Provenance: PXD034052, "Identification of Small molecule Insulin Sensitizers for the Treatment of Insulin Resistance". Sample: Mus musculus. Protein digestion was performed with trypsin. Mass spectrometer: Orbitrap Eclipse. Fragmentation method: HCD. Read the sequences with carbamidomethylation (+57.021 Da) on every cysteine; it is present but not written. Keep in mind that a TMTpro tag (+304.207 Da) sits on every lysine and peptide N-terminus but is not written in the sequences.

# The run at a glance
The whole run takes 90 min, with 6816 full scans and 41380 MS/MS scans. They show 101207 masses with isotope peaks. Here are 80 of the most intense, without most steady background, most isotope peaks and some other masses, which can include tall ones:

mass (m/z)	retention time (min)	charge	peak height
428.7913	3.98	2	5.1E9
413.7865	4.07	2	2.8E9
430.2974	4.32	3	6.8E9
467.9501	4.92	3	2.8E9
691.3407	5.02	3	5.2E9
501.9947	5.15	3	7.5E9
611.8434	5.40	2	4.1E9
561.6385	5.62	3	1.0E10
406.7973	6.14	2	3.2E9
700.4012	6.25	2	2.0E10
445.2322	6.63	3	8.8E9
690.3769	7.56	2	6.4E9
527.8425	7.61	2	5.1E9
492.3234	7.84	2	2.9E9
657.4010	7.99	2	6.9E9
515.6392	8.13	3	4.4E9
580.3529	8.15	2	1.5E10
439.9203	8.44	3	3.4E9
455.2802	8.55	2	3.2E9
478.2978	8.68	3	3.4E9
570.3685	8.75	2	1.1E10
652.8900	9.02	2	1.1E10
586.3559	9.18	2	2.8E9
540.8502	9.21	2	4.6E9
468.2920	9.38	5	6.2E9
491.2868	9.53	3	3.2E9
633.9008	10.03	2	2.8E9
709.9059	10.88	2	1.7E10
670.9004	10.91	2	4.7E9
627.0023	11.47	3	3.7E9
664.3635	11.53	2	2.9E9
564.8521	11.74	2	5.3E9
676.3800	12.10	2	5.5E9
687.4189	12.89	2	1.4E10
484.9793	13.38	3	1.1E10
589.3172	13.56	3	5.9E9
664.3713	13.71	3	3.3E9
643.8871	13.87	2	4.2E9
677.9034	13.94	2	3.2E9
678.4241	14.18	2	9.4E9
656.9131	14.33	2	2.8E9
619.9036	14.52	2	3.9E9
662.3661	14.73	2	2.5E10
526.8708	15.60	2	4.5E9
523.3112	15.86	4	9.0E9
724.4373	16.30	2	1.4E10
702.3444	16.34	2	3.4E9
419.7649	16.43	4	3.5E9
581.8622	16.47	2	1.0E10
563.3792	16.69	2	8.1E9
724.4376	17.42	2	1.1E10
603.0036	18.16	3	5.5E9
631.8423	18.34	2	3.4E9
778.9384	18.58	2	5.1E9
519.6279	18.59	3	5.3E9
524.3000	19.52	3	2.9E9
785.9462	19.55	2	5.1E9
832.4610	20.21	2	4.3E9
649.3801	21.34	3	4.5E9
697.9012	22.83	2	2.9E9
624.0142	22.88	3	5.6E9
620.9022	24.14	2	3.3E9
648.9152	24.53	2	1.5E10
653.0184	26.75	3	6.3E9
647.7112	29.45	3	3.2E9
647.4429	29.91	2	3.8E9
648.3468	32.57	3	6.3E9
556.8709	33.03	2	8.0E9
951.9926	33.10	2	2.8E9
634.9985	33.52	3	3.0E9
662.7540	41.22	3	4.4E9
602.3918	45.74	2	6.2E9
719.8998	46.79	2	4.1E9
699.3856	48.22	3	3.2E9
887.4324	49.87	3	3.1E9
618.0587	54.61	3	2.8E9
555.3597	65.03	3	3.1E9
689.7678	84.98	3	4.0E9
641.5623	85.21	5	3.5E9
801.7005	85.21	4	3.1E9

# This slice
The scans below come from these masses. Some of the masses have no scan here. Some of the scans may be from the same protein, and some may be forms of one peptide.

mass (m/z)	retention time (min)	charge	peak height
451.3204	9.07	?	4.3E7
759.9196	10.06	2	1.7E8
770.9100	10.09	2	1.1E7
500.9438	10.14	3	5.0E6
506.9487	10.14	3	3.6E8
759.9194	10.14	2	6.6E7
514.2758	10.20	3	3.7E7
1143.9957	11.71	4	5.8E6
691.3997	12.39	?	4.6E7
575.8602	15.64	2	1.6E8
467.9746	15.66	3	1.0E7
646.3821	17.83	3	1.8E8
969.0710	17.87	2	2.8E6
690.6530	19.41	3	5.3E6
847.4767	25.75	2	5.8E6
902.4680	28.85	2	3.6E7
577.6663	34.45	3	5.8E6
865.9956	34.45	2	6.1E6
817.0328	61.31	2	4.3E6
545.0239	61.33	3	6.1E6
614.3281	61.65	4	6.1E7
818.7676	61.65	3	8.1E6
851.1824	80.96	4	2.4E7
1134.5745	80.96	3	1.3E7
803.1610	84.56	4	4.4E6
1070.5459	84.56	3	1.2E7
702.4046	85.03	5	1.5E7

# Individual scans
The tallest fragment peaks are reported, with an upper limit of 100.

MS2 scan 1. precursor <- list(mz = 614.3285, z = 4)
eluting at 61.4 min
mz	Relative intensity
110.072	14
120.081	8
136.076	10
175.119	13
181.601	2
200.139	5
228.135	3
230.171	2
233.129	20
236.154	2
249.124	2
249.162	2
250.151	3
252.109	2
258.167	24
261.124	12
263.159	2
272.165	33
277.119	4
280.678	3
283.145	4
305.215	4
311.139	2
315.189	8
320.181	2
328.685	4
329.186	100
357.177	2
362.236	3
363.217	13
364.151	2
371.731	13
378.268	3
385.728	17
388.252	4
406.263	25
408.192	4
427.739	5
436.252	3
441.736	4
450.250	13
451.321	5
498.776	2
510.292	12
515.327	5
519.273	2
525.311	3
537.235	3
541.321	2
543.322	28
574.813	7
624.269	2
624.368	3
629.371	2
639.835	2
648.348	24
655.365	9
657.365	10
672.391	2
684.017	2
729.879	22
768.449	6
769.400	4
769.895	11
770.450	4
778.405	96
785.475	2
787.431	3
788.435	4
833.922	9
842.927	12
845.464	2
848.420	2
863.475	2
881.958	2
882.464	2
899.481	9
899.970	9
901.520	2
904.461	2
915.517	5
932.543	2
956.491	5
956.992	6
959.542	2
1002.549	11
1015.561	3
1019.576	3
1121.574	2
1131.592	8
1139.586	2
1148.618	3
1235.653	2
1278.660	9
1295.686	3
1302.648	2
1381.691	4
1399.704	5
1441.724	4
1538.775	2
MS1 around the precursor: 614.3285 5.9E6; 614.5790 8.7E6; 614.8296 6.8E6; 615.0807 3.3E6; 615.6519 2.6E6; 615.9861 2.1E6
Explained peaks:
175.119  y1 +R
672.391  y5
785.475  y6 +I
932.543  y7 +F
1019.576  y8 +S
510.292  y8^2
1148.618  y9 +E
574.813  y9^2
1295.686  y10 +F
648.348  y10^2
729.879  y11^2 +Y
778.405  y12^2 +P
519.273  y12^3
842.927  y13^2 +E
956.491  y15^2 +NL
406.263  b1 +T
543.322  b2 +H
272.165  b2^2
657.365  b3 +N
329.186  b3^2
770.450  b4 +L
385.728  b4^2
450.250  b5^2 +E
498.776  b6^2 +P
541.321  y4-NH3
655.365  y5-NH3
768.449  y6-NH3
915.517  y7-NH3
1002.549  y8-NH3
1131.592  y9-NH3
1278.660  y10-NH3
639.835  y10-NH3^2
1441.724  y11-NH3
1538.775  y12-NH3
769.400  y12-H2O^2
769.895  y12-NH3^2
833.922  y13-H2O^2
525.311  b2-H2O
263.159  b2-H2O^2
320.181  b3-H2O^2
882.464  b5-NH3
441.736  b5-NH3^2
378.268  a1
515.327  a2
629.371  a3
200.139  internal NL-CO
228.135  internal NL
233.129  internal PY-CO
249.124  internal FE-CO
252.109  internal HN
261.124  internal PY
277.119  internal FE
283.145  internal YF-CO
311.139  internal YF
357.177  internal NLE
364.151  internal FES
408.192  internal PYF
537.235  internal EPYF
624.269  internal PYFES
110.072  imm. H
120.081  imm. F
136.076  imm. Y
305.215  whole tag
956.992  y15^2 iso1
Ranking: {"THNLEPYFESFINNLRR": "firm"}
Protein: Keratin, type II cytoskeletal 1 (KRT1, P04264, Homo sapiens) (or a close relative), a common contaminant

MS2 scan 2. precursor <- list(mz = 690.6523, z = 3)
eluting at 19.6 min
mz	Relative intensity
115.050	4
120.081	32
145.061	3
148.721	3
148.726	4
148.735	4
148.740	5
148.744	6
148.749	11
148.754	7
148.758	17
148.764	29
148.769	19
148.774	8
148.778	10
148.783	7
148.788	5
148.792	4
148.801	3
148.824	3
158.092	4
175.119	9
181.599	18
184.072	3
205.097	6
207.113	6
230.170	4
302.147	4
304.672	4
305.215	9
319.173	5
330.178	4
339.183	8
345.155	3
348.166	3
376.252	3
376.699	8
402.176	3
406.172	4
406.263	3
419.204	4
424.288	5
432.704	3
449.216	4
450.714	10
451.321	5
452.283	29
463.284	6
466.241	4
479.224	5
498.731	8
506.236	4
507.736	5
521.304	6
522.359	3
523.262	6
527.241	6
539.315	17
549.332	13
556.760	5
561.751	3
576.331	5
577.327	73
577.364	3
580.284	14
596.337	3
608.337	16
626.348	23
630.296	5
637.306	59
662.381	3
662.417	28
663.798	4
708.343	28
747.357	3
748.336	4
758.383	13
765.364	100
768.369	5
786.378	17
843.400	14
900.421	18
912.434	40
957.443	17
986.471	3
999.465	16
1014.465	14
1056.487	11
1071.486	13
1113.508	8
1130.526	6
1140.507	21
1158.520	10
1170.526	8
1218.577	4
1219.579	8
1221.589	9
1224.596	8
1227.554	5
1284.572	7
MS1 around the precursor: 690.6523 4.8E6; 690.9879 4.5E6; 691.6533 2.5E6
Explained peaks:
175.119  y1 +R
319.173  y3 +GS
466.241  y4 +F
523.262  y5 +G
580.284  y6 +G
637.306  y7 +G
708.343  y8 +A
765.364  y9 +G
912.434  y10 +F
999.465  y11 +S
1056.487  y12 +G
1113.508  y13 +G
1170.526  y14 +G
1227.554  y15 +G
1284.572  y16 +G
452.283  b1 +F
539.315  b2 +S
626.348  b3 +S
786.378  b4 +C
843.400  b5 +G
900.421  b6 +G
957.443  b7 +G
1014.465  b8 +G
1071.486  b9 +G
1158.520  b10 +S
158.092  y1-NH3
302.147  y3-NH3
449.216  y4-NH3
506.236  y5-NH3
747.357  y9-H2O
748.336  y9-NH3
521.304  b2-H2O
608.337  b3-H2O
768.369  b4-H2O
1140.507  b10-H2O
424.288  a1
758.383  a4
986.471  a8
1130.526  a10
115.050  internal GG
145.061  internal GS
205.097  internal FG
120.081  imm. F
305.215  whole tag
Ranking: {"FSSCGGGGGSFGAGGGFGSR": "firm"}
Protein: Keratin, type II cytoskeletal 1 (KRT1, P04264, Homo sapiens) (or a close relative), a common contaminant

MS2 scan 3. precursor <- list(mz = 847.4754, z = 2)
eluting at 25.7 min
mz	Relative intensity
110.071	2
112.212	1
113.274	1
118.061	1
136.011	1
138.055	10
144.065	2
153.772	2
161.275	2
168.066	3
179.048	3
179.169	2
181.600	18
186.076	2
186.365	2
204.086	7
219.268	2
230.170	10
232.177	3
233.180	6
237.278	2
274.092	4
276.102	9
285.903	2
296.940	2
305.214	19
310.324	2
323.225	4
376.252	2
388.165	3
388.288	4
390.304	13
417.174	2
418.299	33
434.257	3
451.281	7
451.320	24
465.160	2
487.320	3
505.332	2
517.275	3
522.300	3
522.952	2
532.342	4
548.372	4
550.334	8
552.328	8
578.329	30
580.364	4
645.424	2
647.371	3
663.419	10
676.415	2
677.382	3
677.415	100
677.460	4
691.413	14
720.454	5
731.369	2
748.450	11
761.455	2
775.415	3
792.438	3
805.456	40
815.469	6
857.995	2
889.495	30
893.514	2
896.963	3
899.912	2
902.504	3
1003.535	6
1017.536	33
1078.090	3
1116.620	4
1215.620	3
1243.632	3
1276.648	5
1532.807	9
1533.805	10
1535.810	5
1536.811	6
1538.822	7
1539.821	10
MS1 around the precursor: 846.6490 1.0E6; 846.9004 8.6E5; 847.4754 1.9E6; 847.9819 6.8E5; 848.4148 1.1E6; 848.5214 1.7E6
Explained peaks:
451.320  y1 +K
580.364  y2 +E
677.415  y3 +P
792.438  y4 +D
889.495  y5 +P
1003.535  y6 +N
1116.620  y7 +I
1276.648  y8 +C
418.299  b1 +I
578.329  b2 +C
691.413  b3 +I
805.456  b4 +N
902.504  b5 +P
1017.536  b6 +D
1243.632  b8 +PE
775.415  y4-NH3
390.304  a1
550.334  a2
663.419  a3
388.165  internal CIN
305.214  whole tag
Ranking: {"ICINPDPEK": "firm"}
Protein: Serine/threonine-protein kinase Nek7 (Nek7, Q9ES74)

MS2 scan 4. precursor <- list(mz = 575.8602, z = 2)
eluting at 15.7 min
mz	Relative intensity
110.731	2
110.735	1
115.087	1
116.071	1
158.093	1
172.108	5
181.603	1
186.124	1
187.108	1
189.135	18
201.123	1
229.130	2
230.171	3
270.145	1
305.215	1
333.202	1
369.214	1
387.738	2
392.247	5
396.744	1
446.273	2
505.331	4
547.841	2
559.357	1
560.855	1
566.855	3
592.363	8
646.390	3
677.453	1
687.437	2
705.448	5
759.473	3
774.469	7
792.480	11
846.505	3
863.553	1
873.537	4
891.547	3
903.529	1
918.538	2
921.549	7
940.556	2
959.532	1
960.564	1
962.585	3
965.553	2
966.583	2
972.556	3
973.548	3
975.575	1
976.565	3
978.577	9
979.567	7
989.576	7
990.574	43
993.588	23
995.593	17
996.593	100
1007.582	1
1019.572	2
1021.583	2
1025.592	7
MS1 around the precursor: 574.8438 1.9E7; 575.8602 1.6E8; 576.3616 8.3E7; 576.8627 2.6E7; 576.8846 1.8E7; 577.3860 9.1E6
Explained peaks:
189.135  y1 +R[+14.0157]
446.273  y4 +SVA
559.357  y5 +I
646.390  y6 +S
759.473  y7 +I
392.247  b1 +S
505.331  b2 +I
592.363  b3 +S
705.448  b4 +I
792.480  b5 +S
891.547  b6 +V
962.585  b7 +A
172.108  y1-NH3
687.437  b4-H2O
774.469  b5-H2O
873.537  b6-H2O
677.453  a4
863.553  a6
566.855  prec-H2O^2
305.215  whole tag
Ranking: {"SISISVAR[+14.0157]": "good"}
Protein: Keratin, type II cytoskeletal 1 (KRT1, P04264, Homo sapiens) (or a close relative), a common contaminant

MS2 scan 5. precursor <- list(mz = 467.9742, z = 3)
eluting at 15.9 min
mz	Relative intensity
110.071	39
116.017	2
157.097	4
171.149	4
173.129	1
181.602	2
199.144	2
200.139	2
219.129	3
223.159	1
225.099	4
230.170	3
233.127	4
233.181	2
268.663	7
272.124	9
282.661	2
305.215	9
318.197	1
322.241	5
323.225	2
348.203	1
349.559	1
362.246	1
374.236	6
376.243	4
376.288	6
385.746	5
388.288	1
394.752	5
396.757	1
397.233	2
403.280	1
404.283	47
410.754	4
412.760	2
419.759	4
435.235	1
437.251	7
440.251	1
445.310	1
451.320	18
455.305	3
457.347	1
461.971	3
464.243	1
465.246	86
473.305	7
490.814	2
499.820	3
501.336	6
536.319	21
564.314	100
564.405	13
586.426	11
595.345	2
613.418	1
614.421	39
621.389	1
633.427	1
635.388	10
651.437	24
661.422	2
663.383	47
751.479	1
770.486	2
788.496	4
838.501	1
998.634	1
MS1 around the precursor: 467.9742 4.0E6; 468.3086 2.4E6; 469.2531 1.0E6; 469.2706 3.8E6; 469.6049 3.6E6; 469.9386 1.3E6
Explained peaks:
451.320  y1 +K
564.405  y2 +L
651.437  y3 +S
788.496  y4 +H
394.752  y4^2
998.634  y6 +PL
499.820  y6^2
404.283  b1 +V
501.336  b2 +P
614.421  b3 +L
751.479  b4 +H
376.243  b4^2
419.759  b5^2 +S
633.427  y3-H2O
770.486  y4-H2O
385.746  y4-H2O^2
490.814  y6-H2O^2
410.754  b5-H2O^2
376.288  a1
586.426  a3
461.971  prec-H2O^3
348.203  internal PLH
435.235  internal PLHS
110.071  imm. H
305.215  whole tag
Ranking: {"VPLHSLK": "firm"}
Protein: Prolyl endopeptidase (Prep, Q9QUR6)

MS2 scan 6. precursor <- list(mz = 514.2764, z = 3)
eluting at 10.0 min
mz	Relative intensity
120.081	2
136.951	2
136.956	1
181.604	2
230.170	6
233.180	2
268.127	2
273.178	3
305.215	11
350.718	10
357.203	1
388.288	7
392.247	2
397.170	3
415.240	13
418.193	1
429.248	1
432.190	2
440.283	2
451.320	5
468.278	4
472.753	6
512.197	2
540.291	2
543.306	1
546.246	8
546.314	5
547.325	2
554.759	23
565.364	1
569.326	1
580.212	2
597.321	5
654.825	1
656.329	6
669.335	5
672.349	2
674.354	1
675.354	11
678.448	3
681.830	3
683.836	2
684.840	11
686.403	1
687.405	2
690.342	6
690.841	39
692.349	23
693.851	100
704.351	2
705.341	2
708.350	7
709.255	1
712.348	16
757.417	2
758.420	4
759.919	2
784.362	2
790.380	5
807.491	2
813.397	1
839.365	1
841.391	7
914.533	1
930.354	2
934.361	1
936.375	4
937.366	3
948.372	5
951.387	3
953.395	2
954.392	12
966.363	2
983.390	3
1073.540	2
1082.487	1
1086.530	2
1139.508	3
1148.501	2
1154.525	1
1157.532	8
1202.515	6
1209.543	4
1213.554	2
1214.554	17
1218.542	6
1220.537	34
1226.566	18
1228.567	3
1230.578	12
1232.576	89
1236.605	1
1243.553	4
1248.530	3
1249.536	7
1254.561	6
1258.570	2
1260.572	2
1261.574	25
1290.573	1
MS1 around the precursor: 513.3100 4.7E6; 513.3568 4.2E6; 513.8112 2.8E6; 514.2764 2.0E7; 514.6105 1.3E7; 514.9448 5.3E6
Explained peaks:
451.320  y1 +K
565.364  y2 +N
678.448  y3 +I
415.240  y4^2 +E[+21.9819]
472.753  y5^2 +D
1073.540  y6 +E
468.278  b1 +Y
597.321  b2 +E
712.348  b3 +D
440.283  a1
569.326  a2
305.215  whole tag
Ranking: {"YEDEINK with a sodium ion in place of a proton (+21.982 Da) (unlocalised)": "tentative"}
Protein: Keratin, type II cytoskeletal 1 (KRT1, P04264, Homo sapiens) (or a close relative), a common contaminant, if the peptide is right

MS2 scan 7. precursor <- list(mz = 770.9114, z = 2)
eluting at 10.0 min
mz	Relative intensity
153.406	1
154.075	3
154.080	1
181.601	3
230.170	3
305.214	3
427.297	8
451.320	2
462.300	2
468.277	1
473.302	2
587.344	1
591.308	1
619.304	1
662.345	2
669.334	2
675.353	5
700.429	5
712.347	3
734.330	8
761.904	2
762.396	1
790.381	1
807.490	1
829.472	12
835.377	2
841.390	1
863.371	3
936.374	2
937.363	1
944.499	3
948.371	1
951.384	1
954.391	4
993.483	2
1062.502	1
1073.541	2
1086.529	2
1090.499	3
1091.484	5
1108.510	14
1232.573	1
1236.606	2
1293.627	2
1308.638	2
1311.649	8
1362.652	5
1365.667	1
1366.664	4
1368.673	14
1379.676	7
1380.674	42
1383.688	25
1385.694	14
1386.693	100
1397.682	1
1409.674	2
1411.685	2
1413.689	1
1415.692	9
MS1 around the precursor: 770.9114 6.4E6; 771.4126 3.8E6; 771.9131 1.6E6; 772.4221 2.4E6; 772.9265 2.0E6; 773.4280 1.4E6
Explained peaks: nothing assigned
Ranking: unassigned

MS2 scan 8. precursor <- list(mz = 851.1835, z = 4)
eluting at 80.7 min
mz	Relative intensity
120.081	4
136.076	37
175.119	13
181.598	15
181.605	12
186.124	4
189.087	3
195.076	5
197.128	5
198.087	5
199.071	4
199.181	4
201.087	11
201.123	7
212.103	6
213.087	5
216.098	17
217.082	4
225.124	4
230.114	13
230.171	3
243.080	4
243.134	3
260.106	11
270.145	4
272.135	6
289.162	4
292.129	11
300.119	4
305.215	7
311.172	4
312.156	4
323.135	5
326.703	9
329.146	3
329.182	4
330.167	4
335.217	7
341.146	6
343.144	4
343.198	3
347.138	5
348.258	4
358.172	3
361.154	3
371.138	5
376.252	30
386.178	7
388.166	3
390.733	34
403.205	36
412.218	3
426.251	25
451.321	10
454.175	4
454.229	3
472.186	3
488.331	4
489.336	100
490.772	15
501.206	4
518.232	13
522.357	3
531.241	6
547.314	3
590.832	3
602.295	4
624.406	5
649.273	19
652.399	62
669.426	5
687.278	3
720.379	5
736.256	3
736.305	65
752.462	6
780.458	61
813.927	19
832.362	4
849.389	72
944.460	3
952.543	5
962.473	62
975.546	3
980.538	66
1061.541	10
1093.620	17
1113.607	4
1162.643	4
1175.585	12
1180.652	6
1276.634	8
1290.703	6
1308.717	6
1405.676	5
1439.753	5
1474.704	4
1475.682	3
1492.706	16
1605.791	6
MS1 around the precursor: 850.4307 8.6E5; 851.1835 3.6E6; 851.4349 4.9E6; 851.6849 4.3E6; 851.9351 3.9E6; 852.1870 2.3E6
Explained peaks:
175.119  y1 +R
289.162  y2 +N
403.205  y3 +N
518.232  y4 +D
649.273  y5 +M
736.305  y6 +S
849.389  y7 +L
962.473  y8 +I
1061.541  y9 +V
1175.585  y10 +N
1276.634  y11 +T
1405.676  y12 +E
1492.706  y13 +S
1605.791  y14 +I
376.252  b1 +A
489.336  b2 +L
652.399  b3 +Y
780.458  b4 +Q
980.538  b6 +AE
1093.620  b7 +L
1180.652  b8 +S
1308.717  b9 +Q
1439.753  b10 +M
272.135  y2-NH3
386.178  y3-NH3
501.206  y4-NH3
832.362  y7-NH3
944.460  y8-H2O
1474.704  y13-H2O
1475.682  y13-NH3
1162.643  b8-H2O
1290.703  b9-H2O
348.258  a1
624.406  a3
752.462  a4
952.543  a6
189.087  internal SE-CO
198.087  internal SQ-H2O
199.071  internal SE-H2O
201.087  internal AE
201.123  internal LS
212.103  internal QT-H2O
216.098  internal SQ
217.082  internal SE
225.124  internal EL-H2O
230.114  internal QT
243.134  internal EL
260.106  internal QM
292.129  internal YQ
311.172  internal LSQ-H2O
312.156  internal ELS-H2O
329.146  internal QAE
329.182  internal LSQ
330.167  internal ELS
343.144  internal MQT-H2O
343.198  internal TQI
347.138  internal SQM
358.172  internal QTQ
361.154  internal MQT
388.166  internal QMQ
136.076  imm. Y
305.215  whole tag
Ranking: {"ALYQAELSQMQTQISETNVILSMDNNR": "firm"}
Protein: Keratin, type II cytoskeletal 1 (KRT1, P04264, Homo sapiens) (or a close relative), a common contaminant

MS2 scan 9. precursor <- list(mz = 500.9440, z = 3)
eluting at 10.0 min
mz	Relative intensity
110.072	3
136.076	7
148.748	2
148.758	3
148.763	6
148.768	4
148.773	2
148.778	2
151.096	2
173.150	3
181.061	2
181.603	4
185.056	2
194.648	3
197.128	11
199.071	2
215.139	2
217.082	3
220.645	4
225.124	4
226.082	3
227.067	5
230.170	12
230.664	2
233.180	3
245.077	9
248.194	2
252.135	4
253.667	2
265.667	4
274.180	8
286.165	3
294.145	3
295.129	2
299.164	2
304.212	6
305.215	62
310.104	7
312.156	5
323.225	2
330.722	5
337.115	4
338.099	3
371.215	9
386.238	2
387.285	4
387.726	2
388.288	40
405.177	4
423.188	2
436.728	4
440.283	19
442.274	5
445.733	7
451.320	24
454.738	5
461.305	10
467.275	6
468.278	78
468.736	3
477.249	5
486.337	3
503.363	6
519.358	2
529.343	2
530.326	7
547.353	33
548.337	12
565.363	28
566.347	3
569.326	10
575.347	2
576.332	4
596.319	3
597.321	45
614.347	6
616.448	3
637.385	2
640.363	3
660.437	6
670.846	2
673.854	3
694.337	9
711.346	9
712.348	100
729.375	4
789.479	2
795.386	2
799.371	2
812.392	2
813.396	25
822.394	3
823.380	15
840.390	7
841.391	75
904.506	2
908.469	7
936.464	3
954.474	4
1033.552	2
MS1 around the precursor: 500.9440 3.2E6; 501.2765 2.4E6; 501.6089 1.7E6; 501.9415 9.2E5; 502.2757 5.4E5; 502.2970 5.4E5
Explained peaks: nothing assigned
Ranking: not identified

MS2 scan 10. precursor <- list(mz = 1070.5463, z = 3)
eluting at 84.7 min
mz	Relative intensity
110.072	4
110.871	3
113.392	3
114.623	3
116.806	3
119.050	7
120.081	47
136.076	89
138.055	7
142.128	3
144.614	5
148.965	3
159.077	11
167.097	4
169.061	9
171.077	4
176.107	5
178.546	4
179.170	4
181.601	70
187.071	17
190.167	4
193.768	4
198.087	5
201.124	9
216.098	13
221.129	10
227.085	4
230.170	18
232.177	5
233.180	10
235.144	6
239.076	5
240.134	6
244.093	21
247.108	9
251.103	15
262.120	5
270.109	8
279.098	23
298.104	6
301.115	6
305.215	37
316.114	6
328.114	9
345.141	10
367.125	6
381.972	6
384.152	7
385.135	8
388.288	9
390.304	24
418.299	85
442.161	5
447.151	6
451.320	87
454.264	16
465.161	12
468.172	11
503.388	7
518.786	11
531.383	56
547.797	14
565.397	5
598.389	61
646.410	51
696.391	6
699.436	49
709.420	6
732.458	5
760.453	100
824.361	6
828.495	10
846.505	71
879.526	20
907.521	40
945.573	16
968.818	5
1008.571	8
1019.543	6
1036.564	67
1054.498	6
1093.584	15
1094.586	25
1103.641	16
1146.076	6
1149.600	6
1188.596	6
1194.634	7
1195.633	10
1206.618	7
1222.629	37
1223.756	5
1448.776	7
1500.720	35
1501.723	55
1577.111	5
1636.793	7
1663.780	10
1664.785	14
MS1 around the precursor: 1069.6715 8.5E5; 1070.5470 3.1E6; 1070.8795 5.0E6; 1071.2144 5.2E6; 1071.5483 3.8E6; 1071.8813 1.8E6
Explained peaks:
451.320  y1 +K
598.389  y2 +F
699.436  y3 +T
846.505  y4 +F
945.573  y5 +V
1103.641  y7 +GT
418.299  b1 +L
531.383  b2 +I
646.410  b3 +D
760.453  b4 +N
907.521  b5 +F
1036.564  b6 +E
1093.584  b7 +G
1222.629  b8 +E
1500.720  b10 +YD
1663.780  b11 +Y
828.495  y4-H2O
1019.543  b6-NH3
390.304  a1
503.388  a2
732.458  a4
879.526  a5
1008.571  a6
1194.634  a8
159.077  internal GT
169.061  internal EG-H2O
187.071  internal EG
198.087  internal TN-H2O
201.124  internal VT
216.098  internal TN
244.093  internal NE
251.103  internal YD-CO
262.120  internal NF
279.098  internal YD
298.104  internal EGE-H2O
301.115  internal NEG
316.114  internal EGE
345.141  internal TNE
442.161  internal YDY
465.161  internal GEYD
120.081  imm. F
136.076  imm. Y
305.215  whole tag
1501.723  b10 iso1
1664.785  b11 iso1
Ranking: {"LIDNFEGEYDYVTNEGTVFTFK": "firm"}
Protein: Prolyl endopeptidase (Prep, Q9QUR6)

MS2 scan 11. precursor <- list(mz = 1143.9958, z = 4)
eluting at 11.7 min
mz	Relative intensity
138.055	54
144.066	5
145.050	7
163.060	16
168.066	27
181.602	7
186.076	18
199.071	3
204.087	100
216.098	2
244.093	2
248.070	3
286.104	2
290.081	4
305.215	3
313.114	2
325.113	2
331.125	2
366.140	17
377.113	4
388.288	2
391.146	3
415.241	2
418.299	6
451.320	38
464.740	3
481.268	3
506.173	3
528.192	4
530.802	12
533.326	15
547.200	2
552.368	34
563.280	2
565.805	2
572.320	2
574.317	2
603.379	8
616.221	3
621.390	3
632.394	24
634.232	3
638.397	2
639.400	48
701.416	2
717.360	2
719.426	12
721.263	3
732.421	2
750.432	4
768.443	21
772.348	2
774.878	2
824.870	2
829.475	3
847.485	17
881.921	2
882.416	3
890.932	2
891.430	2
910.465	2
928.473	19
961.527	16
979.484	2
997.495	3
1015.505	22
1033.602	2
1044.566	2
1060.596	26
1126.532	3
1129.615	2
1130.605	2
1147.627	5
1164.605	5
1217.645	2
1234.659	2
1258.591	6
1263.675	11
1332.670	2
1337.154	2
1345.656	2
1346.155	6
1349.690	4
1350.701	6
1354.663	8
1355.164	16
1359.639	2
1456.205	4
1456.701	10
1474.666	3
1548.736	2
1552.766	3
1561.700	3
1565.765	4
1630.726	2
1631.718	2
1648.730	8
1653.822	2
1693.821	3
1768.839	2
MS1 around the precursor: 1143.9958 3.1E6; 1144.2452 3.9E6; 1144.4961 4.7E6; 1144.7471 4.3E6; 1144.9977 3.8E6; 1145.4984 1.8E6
Explained peaks:
451.320  y1 +K
552.368  y2 +T
639.400  y3 +S
768.443  y4 +E
928.473  y5 +C
464.740  y5^2
1015.505  y6 +S
1258.591  y8 +DQ
1359.639  y9 +T
1474.666  y10 +D
1561.700  y11 +S
1648.730  y12 +S
824.870  y12^2
418.299  b1 +L
533.326  b2 +D
632.394  b3 +V
719.426  b4 +S
847.485  b5 +Q
961.527  b6 +N
1060.596  b7 +V
1147.627  b8 +S
1234.659  b9 +S
1349.690  b10 +D
1565.765  b12 +TD
1693.821  b13 +Q
621.390  y3-H2O
750.432  y4-H2O
910.465  y5-H2O
997.495  y6-H2O
1126.532  y7-NH3
563.280  y7-H2O^2
772.348  y11-H2O^2
1630.726  y12-H2O
1631.718  y12-NH3
701.416  b4-H2O
829.475  b5-H2O
1129.615  b8-H2O
1130.605  b8-NH3
1217.645  b9-NH3
1332.670  b10-NH3
1548.736  b12-NH3
138.055  oxonium HexNAc fragment
144.066  oxonium HexNAc fragment
168.066  oxonium HexNAc-2H2O
186.076  oxonium HexNAc-H2O
204.087  oxonium HexNAc
366.140  oxonium HexHexNAc
528.192  oxonium Hex2HexNAc
1354.663  Y0^2
1456.205  Y1^2
216.098  internal SQ
244.093  internal DQ
248.070  internal SC
290.081  internal CE
313.114  internal DQS-H2O
331.125  internal DQS
377.113  internal SCE
391.146  internal SSDT
305.215  whole tag
1355.164  Y0^2 iso1
1456.701  Y1^2 iso1
Ranking: {"LDVSQN[+1864.6342]VSSDTDQSCESTK": "good"}
Protein: Equilibrative nucleoside transporter 1 (Slc29a1, Q9JIM1)

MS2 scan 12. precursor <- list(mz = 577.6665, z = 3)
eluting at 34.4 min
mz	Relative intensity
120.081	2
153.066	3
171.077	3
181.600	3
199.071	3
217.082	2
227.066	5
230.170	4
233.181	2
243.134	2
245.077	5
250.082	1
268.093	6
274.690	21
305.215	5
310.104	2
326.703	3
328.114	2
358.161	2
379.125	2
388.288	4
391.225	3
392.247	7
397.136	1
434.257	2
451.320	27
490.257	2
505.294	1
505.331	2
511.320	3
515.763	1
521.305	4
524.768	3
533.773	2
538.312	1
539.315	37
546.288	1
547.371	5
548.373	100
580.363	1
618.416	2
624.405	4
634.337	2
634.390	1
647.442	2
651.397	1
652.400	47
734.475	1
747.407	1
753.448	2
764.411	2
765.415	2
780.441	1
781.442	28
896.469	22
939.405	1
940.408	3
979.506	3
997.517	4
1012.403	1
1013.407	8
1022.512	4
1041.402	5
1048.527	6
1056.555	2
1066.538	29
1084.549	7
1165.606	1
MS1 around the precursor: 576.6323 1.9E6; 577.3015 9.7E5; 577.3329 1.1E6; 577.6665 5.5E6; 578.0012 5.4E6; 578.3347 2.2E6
Explained peaks:
451.320  y1 +K
548.373  y2 +P
274.690  y2^2
647.442  y3 +V
734.475  y4 +S
392.247  b1 +S
539.315  b2 +F
652.400  b3 +L
781.442  b4 +E
896.469  b5 +D
997.517  b6 +T
1084.549  b7 +S
521.305  b2-H2O
634.390  b3-H2O
979.506  b6-H2O
1066.538  b7-H2O
1165.606  b8-H2O
511.320  a2
624.405  a3
753.448  a4
1056.555  a7
199.071  internal DT-H2O
217.082  internal DT
227.066  internal ED-H2O
243.134  internal LE
245.077  internal ED
358.161  internal LED
120.081  imm. F
305.215  whole tag
Ranking: {"SFLEDTSVPK": "firm"}
Protein: Rab-like protein 6 (Rabl6, Q5U3K5)

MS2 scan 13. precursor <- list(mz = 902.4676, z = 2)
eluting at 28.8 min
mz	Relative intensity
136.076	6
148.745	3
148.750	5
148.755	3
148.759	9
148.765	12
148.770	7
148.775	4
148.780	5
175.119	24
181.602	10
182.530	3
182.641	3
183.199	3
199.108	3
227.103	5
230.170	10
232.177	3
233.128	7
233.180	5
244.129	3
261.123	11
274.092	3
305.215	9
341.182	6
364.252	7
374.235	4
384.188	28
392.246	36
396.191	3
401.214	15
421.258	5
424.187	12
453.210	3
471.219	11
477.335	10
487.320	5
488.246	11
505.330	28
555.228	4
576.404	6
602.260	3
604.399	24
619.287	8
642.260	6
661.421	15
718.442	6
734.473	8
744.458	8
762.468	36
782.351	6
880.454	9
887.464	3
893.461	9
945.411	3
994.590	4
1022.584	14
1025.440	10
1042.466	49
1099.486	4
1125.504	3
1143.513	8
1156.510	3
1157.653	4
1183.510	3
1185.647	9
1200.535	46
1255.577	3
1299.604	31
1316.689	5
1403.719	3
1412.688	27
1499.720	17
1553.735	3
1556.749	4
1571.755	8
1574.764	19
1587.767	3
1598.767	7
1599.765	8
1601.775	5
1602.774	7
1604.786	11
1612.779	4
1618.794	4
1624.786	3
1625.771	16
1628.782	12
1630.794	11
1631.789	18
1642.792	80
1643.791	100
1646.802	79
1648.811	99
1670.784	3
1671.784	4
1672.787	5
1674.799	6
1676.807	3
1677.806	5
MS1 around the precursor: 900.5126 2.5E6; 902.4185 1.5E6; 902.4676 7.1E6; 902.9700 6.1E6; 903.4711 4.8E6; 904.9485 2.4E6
Explained peaks:
175.119  y1 +R
401.214  y3 +PE
488.246  y4 +S
619.287  y5 +M
782.351  y6 +Y
945.411  y7 +Y
1042.466  y8 +P
1143.513  y9 +T
1200.535  y10 +G
1299.604  y11 +V
1412.688  y12 +L
392.246  b1 +S
505.330  b2 +L
604.399  b3 +V
661.421  b4 +G
762.468  b5 +T
1022.584  b7 +PY
1185.647  b8 +Y
1316.689  b9 +M
1403.719  b10 +S
384.188  y3-NH3
471.219  y4-NH3
602.260  y5-NH3
1025.440  y8-NH3
1125.504  y9-H2O
1183.510  y10-NH3
487.320  b2-H2O
744.458  b5-H2O
364.252  a1
477.335  a2
576.404  a3
734.473  a5
994.590  a7
1157.653  a8
893.461  prec-H2O^2
199.108  internal TP
227.103  internal PE
233.128  internal PY-CO
261.123  internal PY
424.187  internal PYY
555.228  internal PYYM
642.260  internal PYYMS
136.076  imm. Y
305.215  whole tag
Ranking: {"SLVGTPYYMSPER": "firm"}
Protein: Serine/threonine-protein kinase Nek7 (Nek7, Q9ES74) (or a close relative)

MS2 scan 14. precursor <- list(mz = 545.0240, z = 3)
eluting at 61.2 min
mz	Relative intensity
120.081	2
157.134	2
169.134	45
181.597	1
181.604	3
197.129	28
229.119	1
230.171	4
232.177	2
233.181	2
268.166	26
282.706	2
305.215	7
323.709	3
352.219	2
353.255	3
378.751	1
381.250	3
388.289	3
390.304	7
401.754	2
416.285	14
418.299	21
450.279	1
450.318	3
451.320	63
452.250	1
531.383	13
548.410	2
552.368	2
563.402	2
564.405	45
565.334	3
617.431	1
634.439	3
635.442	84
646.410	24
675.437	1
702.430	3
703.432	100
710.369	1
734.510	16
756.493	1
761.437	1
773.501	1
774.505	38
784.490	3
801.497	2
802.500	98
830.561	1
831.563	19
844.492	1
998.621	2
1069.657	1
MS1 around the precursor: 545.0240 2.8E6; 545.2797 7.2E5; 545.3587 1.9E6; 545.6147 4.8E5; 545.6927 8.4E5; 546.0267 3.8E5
Explained peaks:
451.320  y1 +K
564.405  y2 +L
282.706  y2^2
635.442  y3 +A
734.510  y4 +V
831.563  y5 +P
416.285  y5^2
418.299  b1 +L
531.383  b2 +L
646.410  b3 +D
703.432  b4 +G
802.500  b5 +V
998.621  b7 +PV
1069.657  b8 +A
617.431  y3-H2O
784.490  b5-H2O
390.304  a1
675.437  a4
774.505  a5
169.134  internal VP-CO
197.129  internal VP
229.119  internal LD
268.166  internal PVA
381.250  internal PVAL
305.215  whole tag
Ranking: {"LLDGVPVALK": "firm"}
Protein: Serine/threonine-protein kinase Nek7 (Nek7, Q9ES74)

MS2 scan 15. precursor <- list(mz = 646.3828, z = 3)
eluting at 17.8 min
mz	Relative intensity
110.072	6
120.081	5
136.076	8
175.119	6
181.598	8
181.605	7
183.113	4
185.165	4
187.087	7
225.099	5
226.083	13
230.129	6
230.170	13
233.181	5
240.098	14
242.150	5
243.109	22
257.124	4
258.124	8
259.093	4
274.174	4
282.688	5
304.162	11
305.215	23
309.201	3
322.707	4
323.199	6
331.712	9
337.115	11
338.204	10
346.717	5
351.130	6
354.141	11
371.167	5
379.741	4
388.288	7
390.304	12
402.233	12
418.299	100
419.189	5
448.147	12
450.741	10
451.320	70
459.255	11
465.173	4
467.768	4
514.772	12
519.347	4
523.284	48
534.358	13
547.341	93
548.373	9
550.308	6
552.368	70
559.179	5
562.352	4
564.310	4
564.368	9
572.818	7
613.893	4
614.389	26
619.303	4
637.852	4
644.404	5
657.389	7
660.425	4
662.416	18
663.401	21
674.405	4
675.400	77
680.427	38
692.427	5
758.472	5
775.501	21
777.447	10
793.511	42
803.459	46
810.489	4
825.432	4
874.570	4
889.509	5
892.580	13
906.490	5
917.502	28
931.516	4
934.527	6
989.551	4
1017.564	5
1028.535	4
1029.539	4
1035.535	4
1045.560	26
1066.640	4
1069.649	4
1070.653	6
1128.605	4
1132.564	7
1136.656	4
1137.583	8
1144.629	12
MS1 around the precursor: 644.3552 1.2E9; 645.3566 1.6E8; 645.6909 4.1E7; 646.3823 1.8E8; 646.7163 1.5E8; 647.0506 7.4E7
Explained peaks:
451.320  y1 +K
552.368  y2 +T
680.427  y3 +Q
793.511  y4 +L
892.580  y5 +V
418.299  b1 +L
547.341  b2 +E
675.400  b3 +Q
803.459  b4 +Q
917.502  b5 +N
1045.560  b6 +Q
1144.629  b7 +V
534.358  y2-H2O
662.416  y3-H2O
663.401  y3-NH3
331.712  y3-H2O^2
775.501  y4-H2O
874.570  y5-H2O
657.389  b3-H2O
1028.535  b6-NH3
390.304  a1
519.347  a2
889.509  a5
1017.564  a6
242.150  internal LQ
243.109  internal QN
257.124  internal QQ
371.167  internal QQN
305.215  whole tag
1029.539  b6-NH3 iso1
Ranking: {"LEQQNQVLQTK": "firm"}
Protein: Keratin, type II cytoskeletal 1 (KRT1, P04264, Homo sapiens) (or a close relative), a common contaminant

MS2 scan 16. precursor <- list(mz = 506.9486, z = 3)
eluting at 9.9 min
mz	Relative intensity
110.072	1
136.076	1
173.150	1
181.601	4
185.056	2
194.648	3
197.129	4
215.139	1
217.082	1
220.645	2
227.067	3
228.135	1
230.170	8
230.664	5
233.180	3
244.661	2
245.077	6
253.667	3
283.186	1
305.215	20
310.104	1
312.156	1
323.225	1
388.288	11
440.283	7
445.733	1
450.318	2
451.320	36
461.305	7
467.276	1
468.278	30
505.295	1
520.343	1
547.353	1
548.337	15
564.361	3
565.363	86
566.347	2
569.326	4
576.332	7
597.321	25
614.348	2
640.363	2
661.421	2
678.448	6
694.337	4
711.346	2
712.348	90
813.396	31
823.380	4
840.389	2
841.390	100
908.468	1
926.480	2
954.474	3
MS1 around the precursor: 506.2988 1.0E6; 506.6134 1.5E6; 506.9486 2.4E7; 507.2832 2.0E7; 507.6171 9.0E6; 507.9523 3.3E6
Explained peaks:
451.320  y1 +K
565.363  y2 +N
283.186  y2^2
678.448  y3 +I
468.278  b1 +Y
597.321  b2 +E
712.348  b3 +D
841.390  b4 +E
954.474  b5 +I
547.353  y2-H2O
548.337  y2-NH3
661.421  y3-NH3
694.337  b3-H2O
823.380  b4-H2O
440.283  a1
569.326  a2
813.396  a4
926.480  a5
217.082  internal ED-CO
227.067  internal ED-H2O
228.135  internal IN
245.077  internal ED
136.076  imm. Y
305.215  whole tag
Ranking: {"YEDEINK": "firm"}
Protein: Keratin, type II cytoskeletal 1 (KRT1, P04264, Homo sapiens) (or a close relative), a common contaminant

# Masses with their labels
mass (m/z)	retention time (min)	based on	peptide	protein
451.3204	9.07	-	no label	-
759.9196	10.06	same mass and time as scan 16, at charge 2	YEDEINK	KRT1 of Homo sapiens (or a close relative), a contaminant
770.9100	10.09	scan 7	no label	-
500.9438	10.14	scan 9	no label	-
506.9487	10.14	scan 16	YEDEINK	KRT1 of Homo sapiens (or a close relative), a contaminant
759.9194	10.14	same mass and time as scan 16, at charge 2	YEDEINK	KRT1 of Homo sapiens (or a close relative), a contaminant
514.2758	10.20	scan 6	YEDEINK and a sodium ion in place of a proton (+21.982 Da), position not fixed by the fragments (only a guess)	KRT1 of Homo sapiens (or a close relative), a contaminant, if the peptide is right
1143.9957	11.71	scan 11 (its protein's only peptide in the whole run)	LDVSQN[+1864.6342]VSSDTDQSCESTK	Slc29a1 (rests on one peptide)
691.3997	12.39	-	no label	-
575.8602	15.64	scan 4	SISISVAR[+14.0157]	KRT1 of Homo sapiens (or a close relative), a contaminant
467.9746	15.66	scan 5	VPLHSLK	Prep
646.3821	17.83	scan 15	LEQQNQVLQTK	KRT1 of Homo sapiens (or a close relative), a contaminant
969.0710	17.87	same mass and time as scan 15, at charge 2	LEQQNQVLQTK	KRT1 of Homo sapiens (or a close relative), a contaminant
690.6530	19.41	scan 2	FSSCGGGGGSFGAGGGFGSR	KRT1 of Homo sapiens (or a close relative), a contaminant
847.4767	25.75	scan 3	ICINPDPEK	Nek7
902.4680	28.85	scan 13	SLVGTPYYMSPER	Nek7 (or a close relative)
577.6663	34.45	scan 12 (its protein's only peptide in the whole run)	SFLEDTSVPK	Rabl6 (rests on one peptide)
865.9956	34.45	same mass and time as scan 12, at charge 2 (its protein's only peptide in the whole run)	SFLEDTSVPK	Rabl6 (rests on one peptide)
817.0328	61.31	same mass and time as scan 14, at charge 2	LLDGVPVALK	Nek7
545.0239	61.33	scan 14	LLDGVPVALK	Nek7
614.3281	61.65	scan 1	THNLEPYFESFINNLRR	KRT1 of Homo sapiens (or a close relative), a contaminant
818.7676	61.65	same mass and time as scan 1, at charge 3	THNLEPYFESFINNLRR	KRT1 of Homo sapiens (or a close relative), a contaminant
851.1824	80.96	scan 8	ALYQAELSQMQTQISETNVILSMDNNR	KRT1 of Homo sapiens (or a close relative), a contaminant
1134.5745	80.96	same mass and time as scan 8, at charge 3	ALYQAELSQMQTQISETNVILSMDNNR	KRT1 of Homo sapiens (or a close relative), a contaminant
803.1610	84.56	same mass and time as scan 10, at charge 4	LIDNFEGEYDYVTNEGTVFTFK	Prep
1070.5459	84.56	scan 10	LIDNFEGEYDYVTNEGTVFTFK	Prep
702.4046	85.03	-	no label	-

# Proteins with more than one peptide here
- Scans 1, 2, 4, 8, 15 and 16: 6 peptides of Keratin, type II cytoskeletal 1 (KRT1, P04264, Homo sapiens), a common contaminant. These scans cover residues 46-65, 75-82, 201-211, 224-240, 270-276 and 317-343 of its 644 residues. 2 of the peptides could also come from a close relative. Scan 6 may belong here too.
- Scans 3, 13 and 14: 3 peptides of Serine/threonine-protein kinase Nek7 (Nek7, Q9ES74). These scans cover residues 54-63, 195-207 and 273-281 of its 302 residues. 1 of the peptides could also come from a close relative.
- Scans 5 and 10: 2 peptides of Prolyl endopeptidase (Prep, Q9QUR6). These scans cover residues 282-303 and 645-651 of its 710 residues.